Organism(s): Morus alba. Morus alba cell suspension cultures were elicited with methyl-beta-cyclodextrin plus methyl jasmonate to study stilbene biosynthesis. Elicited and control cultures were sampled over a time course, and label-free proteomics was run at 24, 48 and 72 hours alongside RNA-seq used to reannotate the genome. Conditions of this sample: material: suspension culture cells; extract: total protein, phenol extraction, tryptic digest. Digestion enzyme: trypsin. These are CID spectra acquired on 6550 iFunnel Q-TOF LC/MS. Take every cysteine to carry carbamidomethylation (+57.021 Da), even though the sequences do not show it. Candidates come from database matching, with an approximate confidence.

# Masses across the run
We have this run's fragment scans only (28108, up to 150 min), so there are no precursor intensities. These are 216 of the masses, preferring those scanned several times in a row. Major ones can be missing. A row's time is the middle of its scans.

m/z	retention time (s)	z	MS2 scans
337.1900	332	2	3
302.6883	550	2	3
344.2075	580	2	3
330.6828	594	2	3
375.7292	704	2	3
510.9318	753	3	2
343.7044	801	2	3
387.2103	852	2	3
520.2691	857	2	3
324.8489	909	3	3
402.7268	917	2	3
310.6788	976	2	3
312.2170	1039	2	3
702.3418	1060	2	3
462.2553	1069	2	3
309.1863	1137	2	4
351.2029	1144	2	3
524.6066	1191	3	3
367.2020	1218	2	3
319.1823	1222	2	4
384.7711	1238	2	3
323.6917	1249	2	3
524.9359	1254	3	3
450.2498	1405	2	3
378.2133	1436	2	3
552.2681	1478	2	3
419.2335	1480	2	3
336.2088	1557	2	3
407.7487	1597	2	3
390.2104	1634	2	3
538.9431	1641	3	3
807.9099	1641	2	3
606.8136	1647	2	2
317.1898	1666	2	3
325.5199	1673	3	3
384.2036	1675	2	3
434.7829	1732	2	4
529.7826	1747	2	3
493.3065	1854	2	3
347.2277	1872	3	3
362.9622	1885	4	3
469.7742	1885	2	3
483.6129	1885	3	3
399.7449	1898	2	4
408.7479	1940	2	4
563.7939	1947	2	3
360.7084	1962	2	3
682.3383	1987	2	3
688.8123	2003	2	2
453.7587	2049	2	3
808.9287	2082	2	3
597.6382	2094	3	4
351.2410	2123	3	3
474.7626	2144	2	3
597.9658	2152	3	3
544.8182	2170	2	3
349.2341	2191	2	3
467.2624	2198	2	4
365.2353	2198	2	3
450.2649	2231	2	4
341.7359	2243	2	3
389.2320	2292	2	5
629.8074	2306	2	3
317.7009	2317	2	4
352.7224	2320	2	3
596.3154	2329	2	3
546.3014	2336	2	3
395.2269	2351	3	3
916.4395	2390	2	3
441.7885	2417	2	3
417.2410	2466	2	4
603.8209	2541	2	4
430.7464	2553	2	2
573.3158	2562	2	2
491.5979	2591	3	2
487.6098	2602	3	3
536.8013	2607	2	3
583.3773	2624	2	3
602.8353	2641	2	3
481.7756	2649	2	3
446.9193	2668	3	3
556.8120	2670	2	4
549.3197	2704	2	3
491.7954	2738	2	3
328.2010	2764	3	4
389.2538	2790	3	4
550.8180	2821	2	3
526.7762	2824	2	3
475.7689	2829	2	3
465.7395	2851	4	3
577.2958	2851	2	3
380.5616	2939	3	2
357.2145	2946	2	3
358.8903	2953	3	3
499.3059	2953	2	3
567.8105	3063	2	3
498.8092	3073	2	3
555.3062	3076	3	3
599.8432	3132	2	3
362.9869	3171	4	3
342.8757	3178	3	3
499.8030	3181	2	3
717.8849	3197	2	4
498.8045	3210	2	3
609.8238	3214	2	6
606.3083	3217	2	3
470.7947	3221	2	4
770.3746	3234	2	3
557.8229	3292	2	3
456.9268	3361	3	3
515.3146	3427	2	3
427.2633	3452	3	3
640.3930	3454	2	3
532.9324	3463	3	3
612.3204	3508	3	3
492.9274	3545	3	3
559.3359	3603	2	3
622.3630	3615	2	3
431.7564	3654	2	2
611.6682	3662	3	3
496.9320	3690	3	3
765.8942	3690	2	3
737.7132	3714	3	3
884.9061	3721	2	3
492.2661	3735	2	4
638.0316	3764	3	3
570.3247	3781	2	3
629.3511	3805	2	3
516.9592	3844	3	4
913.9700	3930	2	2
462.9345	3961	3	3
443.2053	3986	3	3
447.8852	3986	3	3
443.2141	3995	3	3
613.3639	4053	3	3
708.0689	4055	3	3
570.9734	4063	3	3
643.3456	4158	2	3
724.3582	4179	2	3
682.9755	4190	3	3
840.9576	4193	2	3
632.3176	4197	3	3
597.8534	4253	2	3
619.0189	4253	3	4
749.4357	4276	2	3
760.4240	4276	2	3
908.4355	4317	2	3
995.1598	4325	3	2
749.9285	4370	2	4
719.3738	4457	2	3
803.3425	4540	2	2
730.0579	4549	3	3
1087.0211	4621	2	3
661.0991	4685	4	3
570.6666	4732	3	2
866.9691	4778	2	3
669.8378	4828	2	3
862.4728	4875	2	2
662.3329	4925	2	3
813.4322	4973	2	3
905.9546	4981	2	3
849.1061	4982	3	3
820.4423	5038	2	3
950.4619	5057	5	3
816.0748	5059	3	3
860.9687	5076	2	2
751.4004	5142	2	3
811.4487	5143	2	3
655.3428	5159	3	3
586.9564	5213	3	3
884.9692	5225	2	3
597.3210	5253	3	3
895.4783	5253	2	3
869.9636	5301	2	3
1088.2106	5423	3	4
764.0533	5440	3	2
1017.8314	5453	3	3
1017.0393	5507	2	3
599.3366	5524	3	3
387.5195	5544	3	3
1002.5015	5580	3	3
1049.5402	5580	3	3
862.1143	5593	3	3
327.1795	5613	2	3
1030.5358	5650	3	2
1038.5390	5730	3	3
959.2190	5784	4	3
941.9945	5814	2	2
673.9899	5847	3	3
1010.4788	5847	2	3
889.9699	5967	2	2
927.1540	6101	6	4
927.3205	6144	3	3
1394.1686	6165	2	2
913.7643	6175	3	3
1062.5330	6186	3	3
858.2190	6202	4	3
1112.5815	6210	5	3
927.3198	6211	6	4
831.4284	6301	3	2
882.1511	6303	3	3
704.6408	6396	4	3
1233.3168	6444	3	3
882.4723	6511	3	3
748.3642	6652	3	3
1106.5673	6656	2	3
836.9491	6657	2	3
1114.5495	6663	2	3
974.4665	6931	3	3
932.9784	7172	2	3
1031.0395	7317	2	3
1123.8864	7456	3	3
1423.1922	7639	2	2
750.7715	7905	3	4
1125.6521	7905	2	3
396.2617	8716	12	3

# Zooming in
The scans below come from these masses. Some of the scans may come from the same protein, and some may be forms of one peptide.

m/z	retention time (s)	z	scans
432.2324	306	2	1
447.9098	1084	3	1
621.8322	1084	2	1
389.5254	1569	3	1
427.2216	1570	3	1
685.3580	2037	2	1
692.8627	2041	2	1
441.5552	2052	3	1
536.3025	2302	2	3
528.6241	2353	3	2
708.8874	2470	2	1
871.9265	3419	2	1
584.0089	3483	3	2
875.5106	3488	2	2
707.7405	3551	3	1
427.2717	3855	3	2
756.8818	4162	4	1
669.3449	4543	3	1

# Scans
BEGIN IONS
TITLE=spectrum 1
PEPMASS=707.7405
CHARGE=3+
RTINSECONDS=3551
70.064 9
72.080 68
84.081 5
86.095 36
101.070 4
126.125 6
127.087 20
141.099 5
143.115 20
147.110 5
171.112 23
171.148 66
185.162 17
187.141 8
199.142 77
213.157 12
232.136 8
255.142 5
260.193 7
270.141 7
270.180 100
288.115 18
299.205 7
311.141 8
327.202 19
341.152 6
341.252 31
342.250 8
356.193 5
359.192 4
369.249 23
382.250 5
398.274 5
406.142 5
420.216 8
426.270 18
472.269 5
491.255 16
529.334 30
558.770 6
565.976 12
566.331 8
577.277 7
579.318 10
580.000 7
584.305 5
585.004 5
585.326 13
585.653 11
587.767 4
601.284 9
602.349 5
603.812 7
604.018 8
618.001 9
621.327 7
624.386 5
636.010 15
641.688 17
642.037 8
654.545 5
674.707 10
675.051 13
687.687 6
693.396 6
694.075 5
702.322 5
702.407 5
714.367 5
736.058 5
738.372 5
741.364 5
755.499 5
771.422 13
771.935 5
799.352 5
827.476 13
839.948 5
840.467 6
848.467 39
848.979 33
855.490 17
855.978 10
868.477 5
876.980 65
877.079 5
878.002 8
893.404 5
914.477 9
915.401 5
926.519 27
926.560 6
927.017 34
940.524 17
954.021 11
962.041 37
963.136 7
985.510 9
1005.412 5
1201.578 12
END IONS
Sequences that fit:
1. VVAVGPGATDRDGK[Carbamyl]LIPATLK - 0.35
Source protein: Protein groES (L484_013551, W9R2W1, Morus notabilis), if the peptide is right
Identified fragments: immonium P 70.064 | immonium V 72.080 | immonium K-NH3 84.081 | immonium L/I 86.095 | VA-CO internal 143.115 | y1 147.110 | VA internal 171.112 | a2 171.148 | b2 199.142 | y2 260.193 | PAT internal 270.141 | b3 270.180 | ATD internal 288.115 | VAVG internal 327.202 | a4 341.252 | b4 369.249 | a5 398.274 | b5 426.270 | y5 529.334 | y19+++ 641.688 | y7 755.499 | y14++ 771.422 | y16-NH3++ 839.948 | y16++ 848.467 | y17-NH3++ 868.477 | y17++ 876.980 | y18++ 926.519 | y18++ isotope 927.017 | y19++ 962.041

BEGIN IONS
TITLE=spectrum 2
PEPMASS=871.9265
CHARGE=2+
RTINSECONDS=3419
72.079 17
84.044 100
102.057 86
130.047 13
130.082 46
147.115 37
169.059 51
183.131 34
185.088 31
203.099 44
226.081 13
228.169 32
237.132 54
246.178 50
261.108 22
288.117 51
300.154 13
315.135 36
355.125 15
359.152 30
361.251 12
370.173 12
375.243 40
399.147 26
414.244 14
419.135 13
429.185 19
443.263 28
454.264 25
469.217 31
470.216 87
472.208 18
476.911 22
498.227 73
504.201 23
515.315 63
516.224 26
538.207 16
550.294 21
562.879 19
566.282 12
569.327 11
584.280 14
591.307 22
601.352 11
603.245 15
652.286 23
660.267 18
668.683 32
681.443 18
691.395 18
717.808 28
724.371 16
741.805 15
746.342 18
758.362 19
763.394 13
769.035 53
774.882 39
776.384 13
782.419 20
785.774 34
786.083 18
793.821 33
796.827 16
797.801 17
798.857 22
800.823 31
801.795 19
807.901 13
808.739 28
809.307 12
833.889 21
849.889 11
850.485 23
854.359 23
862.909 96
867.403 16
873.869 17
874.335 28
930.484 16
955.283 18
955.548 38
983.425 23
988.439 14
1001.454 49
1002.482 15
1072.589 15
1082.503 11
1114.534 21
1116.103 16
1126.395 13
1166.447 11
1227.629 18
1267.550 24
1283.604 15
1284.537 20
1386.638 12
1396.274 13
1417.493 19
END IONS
Sequences that fit:
1. EGETVLLPEYGGTEVK with a sodium ion in place of a proton (+21.982 Da); the site is not settled - 0.40
Source protein: Protein groES (L484_013551, W9R2W1, Morus notabilis), if the peptide is right
Identified fragments: immonium V 72.079 | immonium E-H2O 84.044 | a1 102.057 | y1 147.115 | b2-H2O 169.059 | y2-H2O 228.169 | y2 246.178 | a3 288.117 | b4-H2O 399.147 | b5-H2O 498.227 | b5 516.224 | precursor-H2O++ 862.909 | y9-H2O 983.425 | y9 1001.454 | y10 1114.534 | y11 1227.629

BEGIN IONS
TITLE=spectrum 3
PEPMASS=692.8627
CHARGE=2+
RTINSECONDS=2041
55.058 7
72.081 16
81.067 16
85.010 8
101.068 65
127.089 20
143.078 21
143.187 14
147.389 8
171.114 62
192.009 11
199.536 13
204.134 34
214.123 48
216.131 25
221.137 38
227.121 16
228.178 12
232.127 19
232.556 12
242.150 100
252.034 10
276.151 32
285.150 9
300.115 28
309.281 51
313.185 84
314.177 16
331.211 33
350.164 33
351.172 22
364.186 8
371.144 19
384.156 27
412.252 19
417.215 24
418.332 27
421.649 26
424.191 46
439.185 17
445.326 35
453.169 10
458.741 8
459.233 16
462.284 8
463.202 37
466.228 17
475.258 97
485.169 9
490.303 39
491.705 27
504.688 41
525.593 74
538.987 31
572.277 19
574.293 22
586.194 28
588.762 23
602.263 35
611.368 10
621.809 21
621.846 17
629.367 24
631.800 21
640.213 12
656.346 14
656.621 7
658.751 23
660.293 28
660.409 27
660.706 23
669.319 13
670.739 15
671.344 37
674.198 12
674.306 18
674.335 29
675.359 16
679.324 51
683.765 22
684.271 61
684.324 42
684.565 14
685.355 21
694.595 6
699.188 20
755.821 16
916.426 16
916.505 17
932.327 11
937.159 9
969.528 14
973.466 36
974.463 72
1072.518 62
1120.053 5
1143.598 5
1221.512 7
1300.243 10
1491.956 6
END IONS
Sequences that fit: not identified

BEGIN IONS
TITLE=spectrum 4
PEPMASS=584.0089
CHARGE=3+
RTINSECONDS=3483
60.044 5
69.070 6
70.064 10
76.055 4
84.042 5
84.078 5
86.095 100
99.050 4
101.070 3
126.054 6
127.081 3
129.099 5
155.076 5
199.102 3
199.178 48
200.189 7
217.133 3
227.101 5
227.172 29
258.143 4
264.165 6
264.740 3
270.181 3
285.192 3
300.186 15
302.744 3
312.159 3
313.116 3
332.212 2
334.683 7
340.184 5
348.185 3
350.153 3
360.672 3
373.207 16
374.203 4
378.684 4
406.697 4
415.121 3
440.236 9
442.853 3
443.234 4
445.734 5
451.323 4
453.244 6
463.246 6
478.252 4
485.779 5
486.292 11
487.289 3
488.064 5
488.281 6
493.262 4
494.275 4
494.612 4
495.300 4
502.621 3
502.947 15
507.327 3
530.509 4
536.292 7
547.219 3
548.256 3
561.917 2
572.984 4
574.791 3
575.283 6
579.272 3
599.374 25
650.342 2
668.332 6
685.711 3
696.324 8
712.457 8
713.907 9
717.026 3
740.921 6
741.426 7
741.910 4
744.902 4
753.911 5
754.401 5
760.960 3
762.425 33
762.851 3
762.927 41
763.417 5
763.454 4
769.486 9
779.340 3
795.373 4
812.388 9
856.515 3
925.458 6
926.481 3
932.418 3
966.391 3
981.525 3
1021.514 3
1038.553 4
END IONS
Sequences that fit:
1. ILPPSK[Carbamyl]TNSGIILPEK - 0.75
Source protein: Protein groES (L484_013551, W9R2W1, Morus notabilis), if the peptide is right
Identified fragments: immonium S 60.044 | immonium P 70.064 | immonium L/I 86.095 | a2 199.178 | PE internal 227.101 | b2 227.172 | y2-H2O 258.143 | LPE internal 340.184 | y3 373.207 | PPSK[Carbamyl] internal 453.244 | y9++ 485.779 | y4 486.292 | y5 599.374 | PPSK[Carbamyl]TN internal 668.332 | y6 712.457 | y13++ 713.907 | y14-NH3++ 753.911 | y14++ 762.425 | y14++ isotope 762.927 | y7 769.486 | y8 856.515 | b9 981.525 | b10-NH3 1021.514 | b10 1038.553

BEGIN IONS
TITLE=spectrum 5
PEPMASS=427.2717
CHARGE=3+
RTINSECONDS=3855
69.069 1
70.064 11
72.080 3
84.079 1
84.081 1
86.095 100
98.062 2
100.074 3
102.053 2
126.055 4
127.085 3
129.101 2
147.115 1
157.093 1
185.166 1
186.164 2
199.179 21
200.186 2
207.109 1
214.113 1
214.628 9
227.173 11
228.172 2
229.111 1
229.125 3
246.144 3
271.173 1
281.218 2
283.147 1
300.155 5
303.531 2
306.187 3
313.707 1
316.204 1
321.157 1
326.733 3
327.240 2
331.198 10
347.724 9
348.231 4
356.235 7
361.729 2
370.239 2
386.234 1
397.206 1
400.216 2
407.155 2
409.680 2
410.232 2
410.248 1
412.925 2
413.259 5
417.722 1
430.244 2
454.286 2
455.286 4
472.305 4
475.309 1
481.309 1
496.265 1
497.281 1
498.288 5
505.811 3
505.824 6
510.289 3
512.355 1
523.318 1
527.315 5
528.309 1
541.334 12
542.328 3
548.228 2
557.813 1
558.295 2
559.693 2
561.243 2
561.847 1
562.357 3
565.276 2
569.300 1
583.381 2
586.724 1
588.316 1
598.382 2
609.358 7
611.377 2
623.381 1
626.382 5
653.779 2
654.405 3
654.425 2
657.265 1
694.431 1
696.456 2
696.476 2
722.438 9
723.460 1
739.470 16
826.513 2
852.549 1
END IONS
Sequences that fit:
1. ILVEK[Carbamyl]ILPPSK - 0.90
Source protein: Protein groES (L484_013551, W9R2W1, Morus notabilis)
Identified fragments: immonium P 70.064 | immonium V 72.080 | immonium K-NH3 84.081 | immonium L/I 86.095 | y1-H2O 129.101 | y1 147.115 | a2 199.179 | y4++ 214.628 | b2 227.173 | y5++ 271.173 | y3 331.198 | b6-NH3++ 361.729 | b6++ 370.239 | VEK[Carbamyl] internal 400.216 | y4-H2O 410.232 | y7++ 413.259 | b4 455.286 | b8++ 475.309 | y5-H2O 523.318 | y9++ 527.315 | y5 541.334 | b5-NH3 609.358 | b5 626.382 | y6 654.425 | b6-NH3 722.438 | b6 739.470 | b7 852.549

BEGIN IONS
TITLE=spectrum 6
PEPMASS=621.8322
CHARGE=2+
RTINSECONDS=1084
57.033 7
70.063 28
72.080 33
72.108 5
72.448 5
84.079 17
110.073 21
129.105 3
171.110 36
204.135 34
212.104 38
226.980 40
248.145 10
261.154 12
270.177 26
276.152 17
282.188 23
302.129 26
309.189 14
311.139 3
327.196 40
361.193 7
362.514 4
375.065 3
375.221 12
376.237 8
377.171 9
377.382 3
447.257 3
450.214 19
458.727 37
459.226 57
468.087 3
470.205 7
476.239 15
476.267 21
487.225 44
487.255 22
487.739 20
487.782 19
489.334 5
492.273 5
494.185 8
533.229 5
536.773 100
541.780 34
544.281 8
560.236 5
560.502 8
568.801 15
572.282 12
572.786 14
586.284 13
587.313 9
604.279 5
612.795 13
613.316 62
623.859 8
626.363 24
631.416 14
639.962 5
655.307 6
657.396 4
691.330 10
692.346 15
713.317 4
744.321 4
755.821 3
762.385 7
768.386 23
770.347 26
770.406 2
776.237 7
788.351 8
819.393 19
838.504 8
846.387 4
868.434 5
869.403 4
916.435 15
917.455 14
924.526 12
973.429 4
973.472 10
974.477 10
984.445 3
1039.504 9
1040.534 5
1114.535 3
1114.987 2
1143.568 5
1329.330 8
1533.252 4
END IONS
Sequences that fit:
1. VAVGPGATDRDGK - 0.90
Source protein: Protein groES (L484_013551, W9R2W1, Morus notabilis)
Identified fragments: immonium P 70.063 | immonium V 72.080 | immonium K-NH3 84.079 | b2 171.110 | y2 204.135 | GPG internal 212.104 | b3 270.177 | y3-NH3 302.129 | b4-H2O 309.189 | y9-NH3++ 450.214 | y9++ 458.727 | y11++ 536.773 | y12++ 572.282 | y12++ isotope 572.786 | precursor-NH3++ 613.316 | y6 691.330 | y7 762.385 | b9 768.386 | y8 819.393 | y9 916.435 | y10 973.472 | y10 isotope 974.477 | b11 1039.504 | y12 1143.568

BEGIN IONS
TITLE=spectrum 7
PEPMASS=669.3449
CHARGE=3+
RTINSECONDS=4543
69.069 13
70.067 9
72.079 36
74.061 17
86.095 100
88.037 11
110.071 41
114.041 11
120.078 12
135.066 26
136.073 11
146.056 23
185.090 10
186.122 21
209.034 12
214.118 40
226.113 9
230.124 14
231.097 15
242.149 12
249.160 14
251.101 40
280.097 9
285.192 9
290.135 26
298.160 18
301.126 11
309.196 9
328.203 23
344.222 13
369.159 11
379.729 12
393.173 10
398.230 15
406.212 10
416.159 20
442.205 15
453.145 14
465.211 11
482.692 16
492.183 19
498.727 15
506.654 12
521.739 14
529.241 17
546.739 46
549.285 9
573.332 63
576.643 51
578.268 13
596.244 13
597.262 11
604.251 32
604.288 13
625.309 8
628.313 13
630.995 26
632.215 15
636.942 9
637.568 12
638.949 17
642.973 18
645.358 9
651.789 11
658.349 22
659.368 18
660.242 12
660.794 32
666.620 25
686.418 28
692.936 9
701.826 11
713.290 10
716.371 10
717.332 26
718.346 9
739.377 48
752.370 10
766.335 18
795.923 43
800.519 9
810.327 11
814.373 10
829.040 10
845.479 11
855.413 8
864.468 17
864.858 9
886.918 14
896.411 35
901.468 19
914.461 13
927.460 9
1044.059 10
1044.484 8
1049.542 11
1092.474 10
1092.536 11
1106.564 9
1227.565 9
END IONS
Sequences that fit:
1. DYHLYREDDILGILRD - 0.90
Source protein: Protein groES (L484_013551, W9R2W1, Morus notabilis)
Identified fragments: immonium L/I 86.095 | immonium H 110.071 | immonium Y 136.073 | a2 251.101 | b3 416.159 | b4 529.241 | b8++ 546.739 | y5 573.332 | b9++ 604.251 | y15+++ 630.995 | b10-H2O++ 651.789 | b10++ 660.794 | y6 686.418 | b11++ 717.332 | y12++ 739.377 | y13++ 795.923 | y14++ 864.468 | b8 1092.474

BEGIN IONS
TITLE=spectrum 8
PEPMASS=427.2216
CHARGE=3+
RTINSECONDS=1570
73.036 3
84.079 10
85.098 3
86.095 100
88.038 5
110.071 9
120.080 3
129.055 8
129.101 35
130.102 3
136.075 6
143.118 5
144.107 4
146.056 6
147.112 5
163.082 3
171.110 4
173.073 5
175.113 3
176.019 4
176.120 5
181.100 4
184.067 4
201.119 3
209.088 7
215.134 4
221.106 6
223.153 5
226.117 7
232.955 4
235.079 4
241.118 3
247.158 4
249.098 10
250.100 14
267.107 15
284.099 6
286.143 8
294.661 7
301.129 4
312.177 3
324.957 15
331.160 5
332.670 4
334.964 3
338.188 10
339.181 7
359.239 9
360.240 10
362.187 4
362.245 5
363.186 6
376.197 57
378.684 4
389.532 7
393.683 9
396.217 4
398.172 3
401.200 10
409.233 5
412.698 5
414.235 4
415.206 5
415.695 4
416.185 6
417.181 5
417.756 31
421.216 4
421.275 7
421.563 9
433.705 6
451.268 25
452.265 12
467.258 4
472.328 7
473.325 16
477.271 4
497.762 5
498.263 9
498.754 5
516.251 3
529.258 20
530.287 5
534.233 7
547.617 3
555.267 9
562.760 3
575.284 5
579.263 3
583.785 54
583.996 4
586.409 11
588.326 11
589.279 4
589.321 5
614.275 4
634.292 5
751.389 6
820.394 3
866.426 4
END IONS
Sequences that fit:
1. LGDKDYHLYR - 0.99
Source protein: Protein groES (L484_013551, W9R2W1, Morus notabilis)
Identified fragments: immonium L/I 86.095 | immonium D 88.038 | immonium H 110.071 | immonium Y 136.075 | a2 143.118 | b2 171.110 | b3 286.143 | y4++ 294.661 | YH internal 301.129 | y2 338.188 | y5++ 376.197 | b4-H2O 396.217 | b4 414.235 | precursor-H2O+++ 421.216 | y6++ 433.705 | y3 451.268 | y7++ 497.762 | b5 529.258 | y8++ 555.267 | y9++ 583.785 | y4 588.326 | y5 751.389 | y6 866.426

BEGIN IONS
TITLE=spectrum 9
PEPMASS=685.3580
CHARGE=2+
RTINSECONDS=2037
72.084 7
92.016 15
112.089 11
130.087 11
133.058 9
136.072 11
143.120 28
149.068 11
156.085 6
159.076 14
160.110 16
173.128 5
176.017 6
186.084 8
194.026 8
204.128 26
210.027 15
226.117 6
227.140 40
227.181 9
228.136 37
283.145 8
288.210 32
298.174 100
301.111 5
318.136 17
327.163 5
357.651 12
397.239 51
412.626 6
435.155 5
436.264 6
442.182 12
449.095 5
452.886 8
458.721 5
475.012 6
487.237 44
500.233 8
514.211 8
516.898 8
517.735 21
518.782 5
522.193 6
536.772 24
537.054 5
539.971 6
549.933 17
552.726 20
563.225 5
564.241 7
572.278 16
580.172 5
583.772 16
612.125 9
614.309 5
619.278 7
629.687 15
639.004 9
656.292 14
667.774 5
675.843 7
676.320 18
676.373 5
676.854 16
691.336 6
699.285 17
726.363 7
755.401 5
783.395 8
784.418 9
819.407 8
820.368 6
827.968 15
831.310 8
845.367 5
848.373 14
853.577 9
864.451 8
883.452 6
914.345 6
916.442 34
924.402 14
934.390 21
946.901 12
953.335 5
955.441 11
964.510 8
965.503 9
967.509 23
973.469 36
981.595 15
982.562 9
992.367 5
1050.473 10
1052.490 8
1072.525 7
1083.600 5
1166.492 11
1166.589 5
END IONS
Relative to scan 6, this peptide measures about 127.05 Da heavier. The peaks in common include scan 6's y6, y8, y9, y9++, y10 and y11++. Shifted by that mass: that scan's b3 to 397.239 (b4 here).
Sequences that fit:
1. [Formyl]-VVAVGPGATDRDGK - 0.85
Source protein: Protein groES (L484_013551, W9R2W1, Morus notabilis)
Identified fragments: y1-NH3 130.087 | PGA internal 226.117 | b2 227.140 | AVG internal 228.136 | b3 298.174 | PGAT internal 327.163 | b4 397.239 | y9++ 458.721 | y10++ 487.237 | y11++ 536.772 | y5-H2O 572.278 | precursor-NH3++ 676.854 | y6 691.336 | y8 819.407 | y9 916.442 | y10-H2O 955.441 | y10 973.469 | y11 1072.525 | b12 1166.589

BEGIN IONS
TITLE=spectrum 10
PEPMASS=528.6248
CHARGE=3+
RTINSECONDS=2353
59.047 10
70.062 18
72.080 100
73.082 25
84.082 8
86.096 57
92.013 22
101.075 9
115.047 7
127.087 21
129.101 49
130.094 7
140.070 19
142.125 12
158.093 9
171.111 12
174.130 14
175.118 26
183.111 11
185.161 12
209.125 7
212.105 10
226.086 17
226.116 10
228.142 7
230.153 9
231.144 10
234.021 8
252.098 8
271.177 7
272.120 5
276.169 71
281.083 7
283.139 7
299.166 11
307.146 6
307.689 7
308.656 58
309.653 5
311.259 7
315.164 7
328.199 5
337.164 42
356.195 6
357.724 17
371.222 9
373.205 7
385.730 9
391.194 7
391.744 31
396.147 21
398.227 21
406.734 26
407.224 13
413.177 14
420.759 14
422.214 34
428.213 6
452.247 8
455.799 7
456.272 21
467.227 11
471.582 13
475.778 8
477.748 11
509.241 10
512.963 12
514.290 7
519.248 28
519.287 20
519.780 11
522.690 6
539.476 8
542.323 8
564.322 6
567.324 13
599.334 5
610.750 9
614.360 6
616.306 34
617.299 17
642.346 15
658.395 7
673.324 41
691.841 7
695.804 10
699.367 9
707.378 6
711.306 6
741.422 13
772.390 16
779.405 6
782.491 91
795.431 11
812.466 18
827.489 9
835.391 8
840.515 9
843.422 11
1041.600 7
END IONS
Sequences that fit:
1. LNSGK[Carbamyl]VVAVGPGATDR - 0.60
2. [Carbamyl]-LNSGKVVAVGPGATDR - 0.20
The doubt is over which residue is modified.
Source protein: Protein groES (L484_013551, W9R2W1, Morus notabilis), if the peptide is right
Identified fragments under the best match: immonium P 70.062 | immonium V 72.080 | immonium L/I 86.096 | y1-NH3 158.093 | y1 175.118 | PGA internal 226.116 | GPGA internal 283.139 | y6++ 308.656 | b3 315.164 | GK[Carbamyl]V internal 328.199 | y7++ 337.164 | b7++ 371.222 | y3 391.194 | b8-NH3++ 398.227 | b8++ 406.734 | y9++ 422.214 | b9++ 456.272 | b10-H2O++ 475.778 | y5 519.248 | a6 614.360 | y6 616.306 | b6 642.346 | y7 673.324 | b7 741.422 | y8 772.390 | b8-NH3 795.431 | b8 812.466 | y9 843.422

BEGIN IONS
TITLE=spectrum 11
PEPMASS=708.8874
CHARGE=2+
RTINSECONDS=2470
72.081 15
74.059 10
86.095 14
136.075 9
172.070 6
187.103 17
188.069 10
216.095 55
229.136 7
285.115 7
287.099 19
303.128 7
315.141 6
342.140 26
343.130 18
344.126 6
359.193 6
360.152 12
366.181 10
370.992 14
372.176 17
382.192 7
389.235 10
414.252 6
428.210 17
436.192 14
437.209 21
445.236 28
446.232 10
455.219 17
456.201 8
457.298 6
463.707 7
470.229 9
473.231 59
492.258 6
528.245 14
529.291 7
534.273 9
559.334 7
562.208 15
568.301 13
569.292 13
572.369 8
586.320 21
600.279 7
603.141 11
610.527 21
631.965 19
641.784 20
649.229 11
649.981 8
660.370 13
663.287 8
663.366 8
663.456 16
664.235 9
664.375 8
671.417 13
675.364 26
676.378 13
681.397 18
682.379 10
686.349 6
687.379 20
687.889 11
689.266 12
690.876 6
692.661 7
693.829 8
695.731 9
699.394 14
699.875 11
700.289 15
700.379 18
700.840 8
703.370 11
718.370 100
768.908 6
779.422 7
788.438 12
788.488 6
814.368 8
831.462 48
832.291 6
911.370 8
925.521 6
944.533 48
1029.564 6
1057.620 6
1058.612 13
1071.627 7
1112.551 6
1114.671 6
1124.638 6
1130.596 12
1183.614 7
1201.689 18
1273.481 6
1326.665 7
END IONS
Sequences that fit:
1. TNSGIILPEKSSK[Carbamyl] - 0.50
2. TNSGIILPEK[Carbamyl]SSK - 0.35
The doubt is over which residue is modified.
Source protein: Protein groES (L484_013551, W9R2W1, Morus notabilis)
Identified fragments under the best match: a1 74.059 | immonium L/I 86.095 | b2 216.095 | b3-H2O 285.115 | b3 303.128 | b4-H2O 342.140 | b4-NH3 343.130 | b4 360.152 | a5 445.236 | b5-H2O 455.219 | b5-NH3 456.201 | b5 473.231 | b6-H2O 568.301 | b6-NH3 569.292 | b6 586.320 | b7-H2O 681.397 | b7-NH3 682.379 | b7 699.394 | precursor-H2O++ 699.875 | precursor-NH3++ 700.379 | y6 718.370 | b8-NH3 779.422 | y7 831.462 | y8 944.533 | y9 1057.620 | y11 1201.689

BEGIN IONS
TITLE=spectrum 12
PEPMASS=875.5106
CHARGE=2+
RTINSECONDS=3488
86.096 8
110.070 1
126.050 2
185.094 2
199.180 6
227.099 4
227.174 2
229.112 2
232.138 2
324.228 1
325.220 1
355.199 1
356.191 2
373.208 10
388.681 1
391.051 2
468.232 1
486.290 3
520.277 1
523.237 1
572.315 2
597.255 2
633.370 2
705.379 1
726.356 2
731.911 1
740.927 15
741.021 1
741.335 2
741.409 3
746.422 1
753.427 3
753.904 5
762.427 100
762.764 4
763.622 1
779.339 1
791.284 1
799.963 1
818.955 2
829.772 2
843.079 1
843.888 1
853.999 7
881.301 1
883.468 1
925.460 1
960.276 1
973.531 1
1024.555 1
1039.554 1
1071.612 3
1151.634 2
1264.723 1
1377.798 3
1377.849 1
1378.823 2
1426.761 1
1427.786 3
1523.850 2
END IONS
Sequences that fit:
1. ILPPSK[Carbamyl]TNSGIILPEK - 0.30
Source protein: Protein groES (L484_013551, W9R2W1, Morus notabilis), if the peptide is right
Identified fragments: immonium L/I 86.096 | a2 199.180 | b2 227.174 | b3 324.228 | y3-H2O 355.199 | PSK[Carbamyl] internal 356.191 | y3 373.208 | y4 486.290 | y13-NH3++ 705.379 | y14-H2O++ 753.427 | y14-NH3++ 753.904 | y14++ 762.427 | y15++ 818.955 | y10 1071.612 | b11 1151.634 | b12 1264.723 | b13 1377.798 | y14 1523.850

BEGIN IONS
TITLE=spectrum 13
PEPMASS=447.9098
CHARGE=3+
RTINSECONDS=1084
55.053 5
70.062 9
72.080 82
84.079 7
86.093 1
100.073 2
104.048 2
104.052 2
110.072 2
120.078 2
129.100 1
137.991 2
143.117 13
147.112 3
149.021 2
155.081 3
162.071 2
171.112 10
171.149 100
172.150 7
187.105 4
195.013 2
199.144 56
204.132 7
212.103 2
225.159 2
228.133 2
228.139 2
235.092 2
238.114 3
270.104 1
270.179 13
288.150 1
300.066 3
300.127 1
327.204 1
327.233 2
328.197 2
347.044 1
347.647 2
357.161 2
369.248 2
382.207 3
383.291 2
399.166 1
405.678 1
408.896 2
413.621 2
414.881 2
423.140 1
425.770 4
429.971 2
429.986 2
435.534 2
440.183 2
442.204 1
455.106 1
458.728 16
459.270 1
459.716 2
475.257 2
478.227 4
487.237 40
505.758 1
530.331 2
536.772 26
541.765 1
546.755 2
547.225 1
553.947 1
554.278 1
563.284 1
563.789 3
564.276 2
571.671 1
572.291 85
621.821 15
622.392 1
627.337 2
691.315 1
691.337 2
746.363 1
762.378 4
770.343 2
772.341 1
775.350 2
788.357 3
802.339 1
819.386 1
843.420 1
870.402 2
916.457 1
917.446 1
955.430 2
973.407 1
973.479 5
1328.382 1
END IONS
Compared with scan 9, the neutral mass is about 27.99 Da lighter. Recurring here: that scan's y6, y9, y9++, y10, y10++ and y11++. Moved by the same mass: scan 9's b2 to 199.144, b3 to 270.179, b4 to 369.248.
Sequences that fit:
1. VVAVGPGATDRDGK - 0.99
Source protein: Protein groES (L484_013551, W9R2W1, Morus notabilis)
Identified fragments: immonium P 70.062 | immonium V 72.080 | immonium K-NH3 84.079 | VA-CO internal 143.117 | y1 147.112 | GP internal 155.081 | VA internal 171.112 | a2 171.149 | y2-NH3 187.105 | b2 199.144 | y2 204.132 | GPG internal 212.103 | AVG internal 228.133 | b3 270.179 | VAVG internal 327.204 | b4 369.248 | y9++ 458.728 | y4 475.257 | y10-H2O++ 478.227 | y10++ 487.237 | y11++ 536.772 | y12-H2O++ 563.284 | y12-NH3++ 563.789 | y12++ 572.291 | y13++ 621.821 | y6 691.337 | y7 762.378 | y8 819.386 | y9 916.457 | y10 973.479

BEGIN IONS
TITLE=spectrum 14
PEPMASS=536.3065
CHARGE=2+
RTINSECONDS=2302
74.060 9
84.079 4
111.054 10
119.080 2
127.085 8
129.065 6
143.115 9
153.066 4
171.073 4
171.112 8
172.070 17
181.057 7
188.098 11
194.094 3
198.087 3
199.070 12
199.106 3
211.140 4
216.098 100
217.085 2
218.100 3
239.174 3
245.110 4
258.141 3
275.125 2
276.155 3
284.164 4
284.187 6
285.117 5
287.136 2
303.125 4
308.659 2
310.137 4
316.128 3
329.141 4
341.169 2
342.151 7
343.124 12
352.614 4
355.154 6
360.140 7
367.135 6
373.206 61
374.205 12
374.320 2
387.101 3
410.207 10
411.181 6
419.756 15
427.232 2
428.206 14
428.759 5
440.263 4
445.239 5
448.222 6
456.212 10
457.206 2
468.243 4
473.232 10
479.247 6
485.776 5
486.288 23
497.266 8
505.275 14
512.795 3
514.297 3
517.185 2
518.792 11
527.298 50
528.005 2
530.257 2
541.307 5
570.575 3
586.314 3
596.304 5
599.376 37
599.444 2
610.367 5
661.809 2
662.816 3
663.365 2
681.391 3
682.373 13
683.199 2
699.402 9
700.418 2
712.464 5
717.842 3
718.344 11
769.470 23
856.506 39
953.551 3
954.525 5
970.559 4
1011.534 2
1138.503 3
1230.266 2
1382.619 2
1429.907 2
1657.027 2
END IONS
Sequences that fit:
1. TNSGIILPEK - 0.99
Source protein: Protein groES (L484_013551, W9R2W1, Morus notabilis)
Identified fragments: a1 74.060 | GI internal 171.112 | b2-H2O 198.087 | b2-NH3 199.070 | b2 216.098 | y2-H2O 258.141 | y2 276.155 | b3-H2O 285.117 | b3 303.125 | b4-NH3 343.124 | y3 373.206 | y8-H2O++ 419.756 | y8++ 428.759 | a5 445.239 | b5-NH3 456.212 | b5 473.232 | y9++ 485.776 | y4 486.288 | precursor-H2O++ 527.298 | b6 586.314 | y5 599.376 | b7-H2O 681.391 | b7-NH3 682.373 | b7 699.402 | y6 712.464 | y7 769.470 | y8 856.506 | y9 970.559

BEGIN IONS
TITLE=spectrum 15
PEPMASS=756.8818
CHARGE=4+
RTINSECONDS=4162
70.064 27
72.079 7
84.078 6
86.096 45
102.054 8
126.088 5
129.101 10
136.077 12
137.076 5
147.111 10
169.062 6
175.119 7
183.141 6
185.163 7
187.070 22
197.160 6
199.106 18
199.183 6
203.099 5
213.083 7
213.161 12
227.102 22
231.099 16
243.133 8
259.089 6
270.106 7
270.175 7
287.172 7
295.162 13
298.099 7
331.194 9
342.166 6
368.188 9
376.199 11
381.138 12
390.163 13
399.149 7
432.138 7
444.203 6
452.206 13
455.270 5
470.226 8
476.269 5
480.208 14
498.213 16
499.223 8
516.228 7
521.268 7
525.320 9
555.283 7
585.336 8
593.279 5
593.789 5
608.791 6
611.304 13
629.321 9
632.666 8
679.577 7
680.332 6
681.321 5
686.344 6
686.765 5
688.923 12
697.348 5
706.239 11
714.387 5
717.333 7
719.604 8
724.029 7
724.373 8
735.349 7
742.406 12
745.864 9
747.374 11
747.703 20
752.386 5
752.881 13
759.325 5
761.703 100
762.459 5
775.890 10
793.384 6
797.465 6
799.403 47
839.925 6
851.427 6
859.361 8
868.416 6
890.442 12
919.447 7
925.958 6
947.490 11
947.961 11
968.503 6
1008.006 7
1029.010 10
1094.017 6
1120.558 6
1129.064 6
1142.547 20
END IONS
Sequences that fit:
1. EGETVLLPEYGGTEVK[Carbamyl]LGDKDYHLYR - 0.20
2. EGETVLLPEYGGTEVKLGDK[Carbamyl]DYHLYR - 0.15
The doubt is over which residue is modified.
Source protein: Protein groES (L484_013551, W9R2W1, Morus notabilis), if the peptide is right
Identified fragments under the best match: immonium P 70.064 | immonium V 72.079 | immonium L/I 86.096 | a1 102.054 | immonium Y 136.077 | b2-H2O 169.062 | y1 175.119 | b2 187.070 | PE-CO internal 199.106 | VL internal 213.161 | PE internal 227.102 | ET internal 231.099 | b3-H2O 298.099 | y5++ 376.199 | b4-H2O 399.149 | b5-H2O 498.213 | b5 516.228 | y8++ 555.283 | b6-H2O 611.304 | b6 629.321 | y17+++ 686.344 | b7 742.406 | precursor-H2O++++ 752.386 | y19+++ 761.703 | y20+++ 799.403 | y13++ 839.925 | y14++ 890.442 | y16++ 947.490 | b9 968.503 | y17++ 1029.010 | b21-NH3++ 1129.064

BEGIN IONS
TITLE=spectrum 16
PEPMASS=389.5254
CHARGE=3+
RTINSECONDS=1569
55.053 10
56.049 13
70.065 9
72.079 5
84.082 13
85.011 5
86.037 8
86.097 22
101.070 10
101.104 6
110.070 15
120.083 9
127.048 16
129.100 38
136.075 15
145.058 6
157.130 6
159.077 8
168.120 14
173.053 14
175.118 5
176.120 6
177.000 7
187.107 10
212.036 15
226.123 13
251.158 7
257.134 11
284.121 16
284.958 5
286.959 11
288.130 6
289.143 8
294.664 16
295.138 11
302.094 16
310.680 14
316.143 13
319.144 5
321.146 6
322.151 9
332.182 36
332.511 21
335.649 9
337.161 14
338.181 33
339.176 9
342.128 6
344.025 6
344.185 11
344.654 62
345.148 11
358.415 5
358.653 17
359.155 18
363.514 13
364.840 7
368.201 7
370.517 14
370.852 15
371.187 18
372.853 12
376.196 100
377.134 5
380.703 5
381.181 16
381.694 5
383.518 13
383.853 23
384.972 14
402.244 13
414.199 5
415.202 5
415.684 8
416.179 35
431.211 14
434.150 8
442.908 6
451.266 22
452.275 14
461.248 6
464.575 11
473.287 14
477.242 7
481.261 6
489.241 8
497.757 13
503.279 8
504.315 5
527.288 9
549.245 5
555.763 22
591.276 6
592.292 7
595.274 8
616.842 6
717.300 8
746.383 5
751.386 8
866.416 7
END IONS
Against scan 8, this peptide measures about 113.09 Da lighter. Recurring here: scan 8's y2, y3, y4++, y5, y5++, y6 and y7++. Moved by the same mass: that scan's b3 to 173.053 (b2 here), b5 to 416.179 (b4 here).
Sequences that fit:
1. GDKDYHLYR - 0.99
Source protein: Protein groES (L484_013551, W9R2W1, Morus notabilis)
Identified fragments: immonium K-NH3 84.082 | immonium L/I 86.097 | immonium H 110.070 | immonium Y 136.075 | b2 173.053 | y1 175.118 | b3-NH3 284.121 | y4++ 294.664 | y2 338.181 | b6++ 358.653 | DKD internal 359.155 | y8+++ 370.517 | y8+++ isotope 370.852 | y8+++ 2nd isotope 371.187 | y5++ 376.196 | precursor-H2O+++ 383.518 | precursor-NH3+++ 383.853 | b7++ 415.202 | b4 416.179 | y3 451.266 | y7-NH3++ 489.241 | y7++ 497.757 | y5 751.386 | y6 866.416

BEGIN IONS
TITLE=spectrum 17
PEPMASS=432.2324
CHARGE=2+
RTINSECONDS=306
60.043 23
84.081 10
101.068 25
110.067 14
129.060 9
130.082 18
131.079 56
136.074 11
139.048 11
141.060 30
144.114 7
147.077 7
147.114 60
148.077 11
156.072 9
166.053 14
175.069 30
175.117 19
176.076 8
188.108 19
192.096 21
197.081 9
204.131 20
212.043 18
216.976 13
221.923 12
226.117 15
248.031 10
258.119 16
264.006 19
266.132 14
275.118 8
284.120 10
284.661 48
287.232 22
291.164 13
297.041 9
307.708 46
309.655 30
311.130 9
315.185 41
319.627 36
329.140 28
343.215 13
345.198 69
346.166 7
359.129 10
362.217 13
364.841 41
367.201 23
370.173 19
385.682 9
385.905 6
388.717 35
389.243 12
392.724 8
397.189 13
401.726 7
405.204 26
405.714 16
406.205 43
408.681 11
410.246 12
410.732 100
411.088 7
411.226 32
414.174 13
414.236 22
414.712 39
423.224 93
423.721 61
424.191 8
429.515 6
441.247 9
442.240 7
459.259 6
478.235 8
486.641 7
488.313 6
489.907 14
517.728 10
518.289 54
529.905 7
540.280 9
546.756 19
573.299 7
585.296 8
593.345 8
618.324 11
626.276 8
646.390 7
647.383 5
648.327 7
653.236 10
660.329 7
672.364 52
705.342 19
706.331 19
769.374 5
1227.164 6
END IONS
Sequences that fit:
1. SSK[Carbamyl]LNSGK - 0.85
Source protein: Protein groES (L484_013551, W9R2W1, Morus notabilis)
Identified fragments: a1 60.043 | immonium K-NH3 84.081 | a2 147.077 | y1 147.114 | b2 175.069 | y2 204.131 | y3 291.164 | b3-NH3 329.140 | y6++ 345.198 | b3 346.166 | y7++ 388.717 | y4 405.204 | precursor-H2O++ 423.224 | precursor-NH3++ 423.721 | b4-H2O 441.247 | b4 459.259 | y5 518.289 | b5 573.299 | b6 660.329 | y6-NH3 672.364

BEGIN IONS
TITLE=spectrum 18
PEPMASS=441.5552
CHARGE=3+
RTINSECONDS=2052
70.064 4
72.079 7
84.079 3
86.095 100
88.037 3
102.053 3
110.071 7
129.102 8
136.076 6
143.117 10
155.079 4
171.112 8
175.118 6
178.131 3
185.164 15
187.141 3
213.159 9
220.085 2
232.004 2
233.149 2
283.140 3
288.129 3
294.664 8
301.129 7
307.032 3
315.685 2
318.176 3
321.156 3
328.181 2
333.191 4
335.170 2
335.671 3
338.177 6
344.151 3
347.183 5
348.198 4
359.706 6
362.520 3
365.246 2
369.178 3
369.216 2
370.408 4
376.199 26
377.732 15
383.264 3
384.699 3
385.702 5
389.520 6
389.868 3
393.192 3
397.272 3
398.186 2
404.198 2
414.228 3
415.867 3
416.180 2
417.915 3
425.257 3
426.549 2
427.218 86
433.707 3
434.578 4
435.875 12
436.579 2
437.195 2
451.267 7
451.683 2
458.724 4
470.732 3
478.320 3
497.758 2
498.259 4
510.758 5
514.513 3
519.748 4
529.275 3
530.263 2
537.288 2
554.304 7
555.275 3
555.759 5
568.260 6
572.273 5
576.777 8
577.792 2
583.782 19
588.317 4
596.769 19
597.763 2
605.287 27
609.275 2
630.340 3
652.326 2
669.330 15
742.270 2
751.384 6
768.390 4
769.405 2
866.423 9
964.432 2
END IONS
Against scan 8, the neutral mass is about 43.00 Da heavier. Shared peaks include scan 8's b2, y3, y4, y4++, y5, y5++, y6 and y6++. Shifted by that mass, divided by the ion's charge: scan 8's y8++ to 576.777, y9++ to 605.287.
Sequences that fit:
1. LGDK[Carbamyl]DYHLYR - 0.65
2. [Carbamyl]-LGDKDYHLYR - 0.10
The doubt is over which residue is modified.
Source protein: Protein groES (L484_013551, W9R2W1, Morus notabilis), if the peptide is right
Identified fragments under the best match: immonium L/I 86.095 | immonium H 110.071 | immonium Y 136.076 | a2 143.117 | b2 171.112 | y1 175.118 | y4++ 294.664 | YH internal 301.129 | y2-NH3 321.156 | y2 338.177 | y5++ 376.199 | y6++ 433.707 | precursor-NH3+++ 435.875 | y3 451.267 | y7-NH3++ 510.758 | y8-NH3++ 568.260 | b5 572.273 | y8++ 576.777 | y4 588.317 | y9-NH3++ 596.769 | y9++ 605.287 | y5 751.384 | y6 866.423

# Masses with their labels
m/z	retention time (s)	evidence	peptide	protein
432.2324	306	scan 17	SSK[Carbamyl]LNSGK	Protein groES (W9R2W1)
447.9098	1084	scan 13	VVAVGPGATDRDGK	Protein groES (W9R2W1)
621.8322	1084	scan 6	VAVGPGATDRDGK	Protein groES (W9R2W1)
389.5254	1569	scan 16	GDKDYHLYR	Protein groES (W9R2W1)
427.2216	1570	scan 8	LGDKDYHLYR	Protein groES (W9R2W1)
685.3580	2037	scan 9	[Formyl]-VVAVGPGATDRDGK	Protein groES (W9R2W1)
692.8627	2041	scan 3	no label	-
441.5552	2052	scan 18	LGDK[Carbamyl]DYHLYR (uncertain)	Protein groES (W9R2W1), if the peptide is right
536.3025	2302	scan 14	TNSGIILPEK	Protein groES (W9R2W1)
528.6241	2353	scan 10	LNSGK[Carbamyl]VVAVGPGATDR (uncertain)	Protein groES (W9R2W1), if the peptide is right
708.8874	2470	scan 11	TNSGIILPEKSSK[Carbamyl] (site uncertain)	Protein groES (W9R2W1)
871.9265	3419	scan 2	EGETVLLPEYGGTEVK plus a sodium ion in place of a proton (+21.982 Da), site not determined (only a guess)	Protein groES (W9R2W1), if the peptide is right
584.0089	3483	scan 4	ILPPSK[Carbamyl]TNSGIILPEK (uncertain)	Protein groES (W9R2W1), if the peptide is right
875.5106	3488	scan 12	ILPPSK[Carbamyl]TNSGIILPEK (only a guess)	Protein groES (W9R2W1), if the peptide is right
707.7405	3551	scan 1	VVAVGPGATDRDGK[Carbamyl]LIPATLK (only a guess)	Protein groES (W9R2W1), if the peptide is right
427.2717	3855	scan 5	ILVEK[Carbamyl]ILPPSK	Protein groES (W9R2W1)
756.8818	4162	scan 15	EGETVLLPEYGGTEVK[Carbamyl]LGDKDYHLYR (only a guess)	Protein groES (W9R2W1), if the peptide is right
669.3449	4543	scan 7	DYHLYREDDILGILRD	Protein groES (W9R2W1)

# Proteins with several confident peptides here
- Scans 5, 6, 7, 8, 9, 11, 13, 14, 16 and 17: 9 peptides of Protein groES (L484_013551, W9R2W1, Morus notabilis). These scans cover residues 12-54 and 78-97 of its 97 residues. Scans 1, 2, 4, 10, 12, 15 and 18 may belong here too.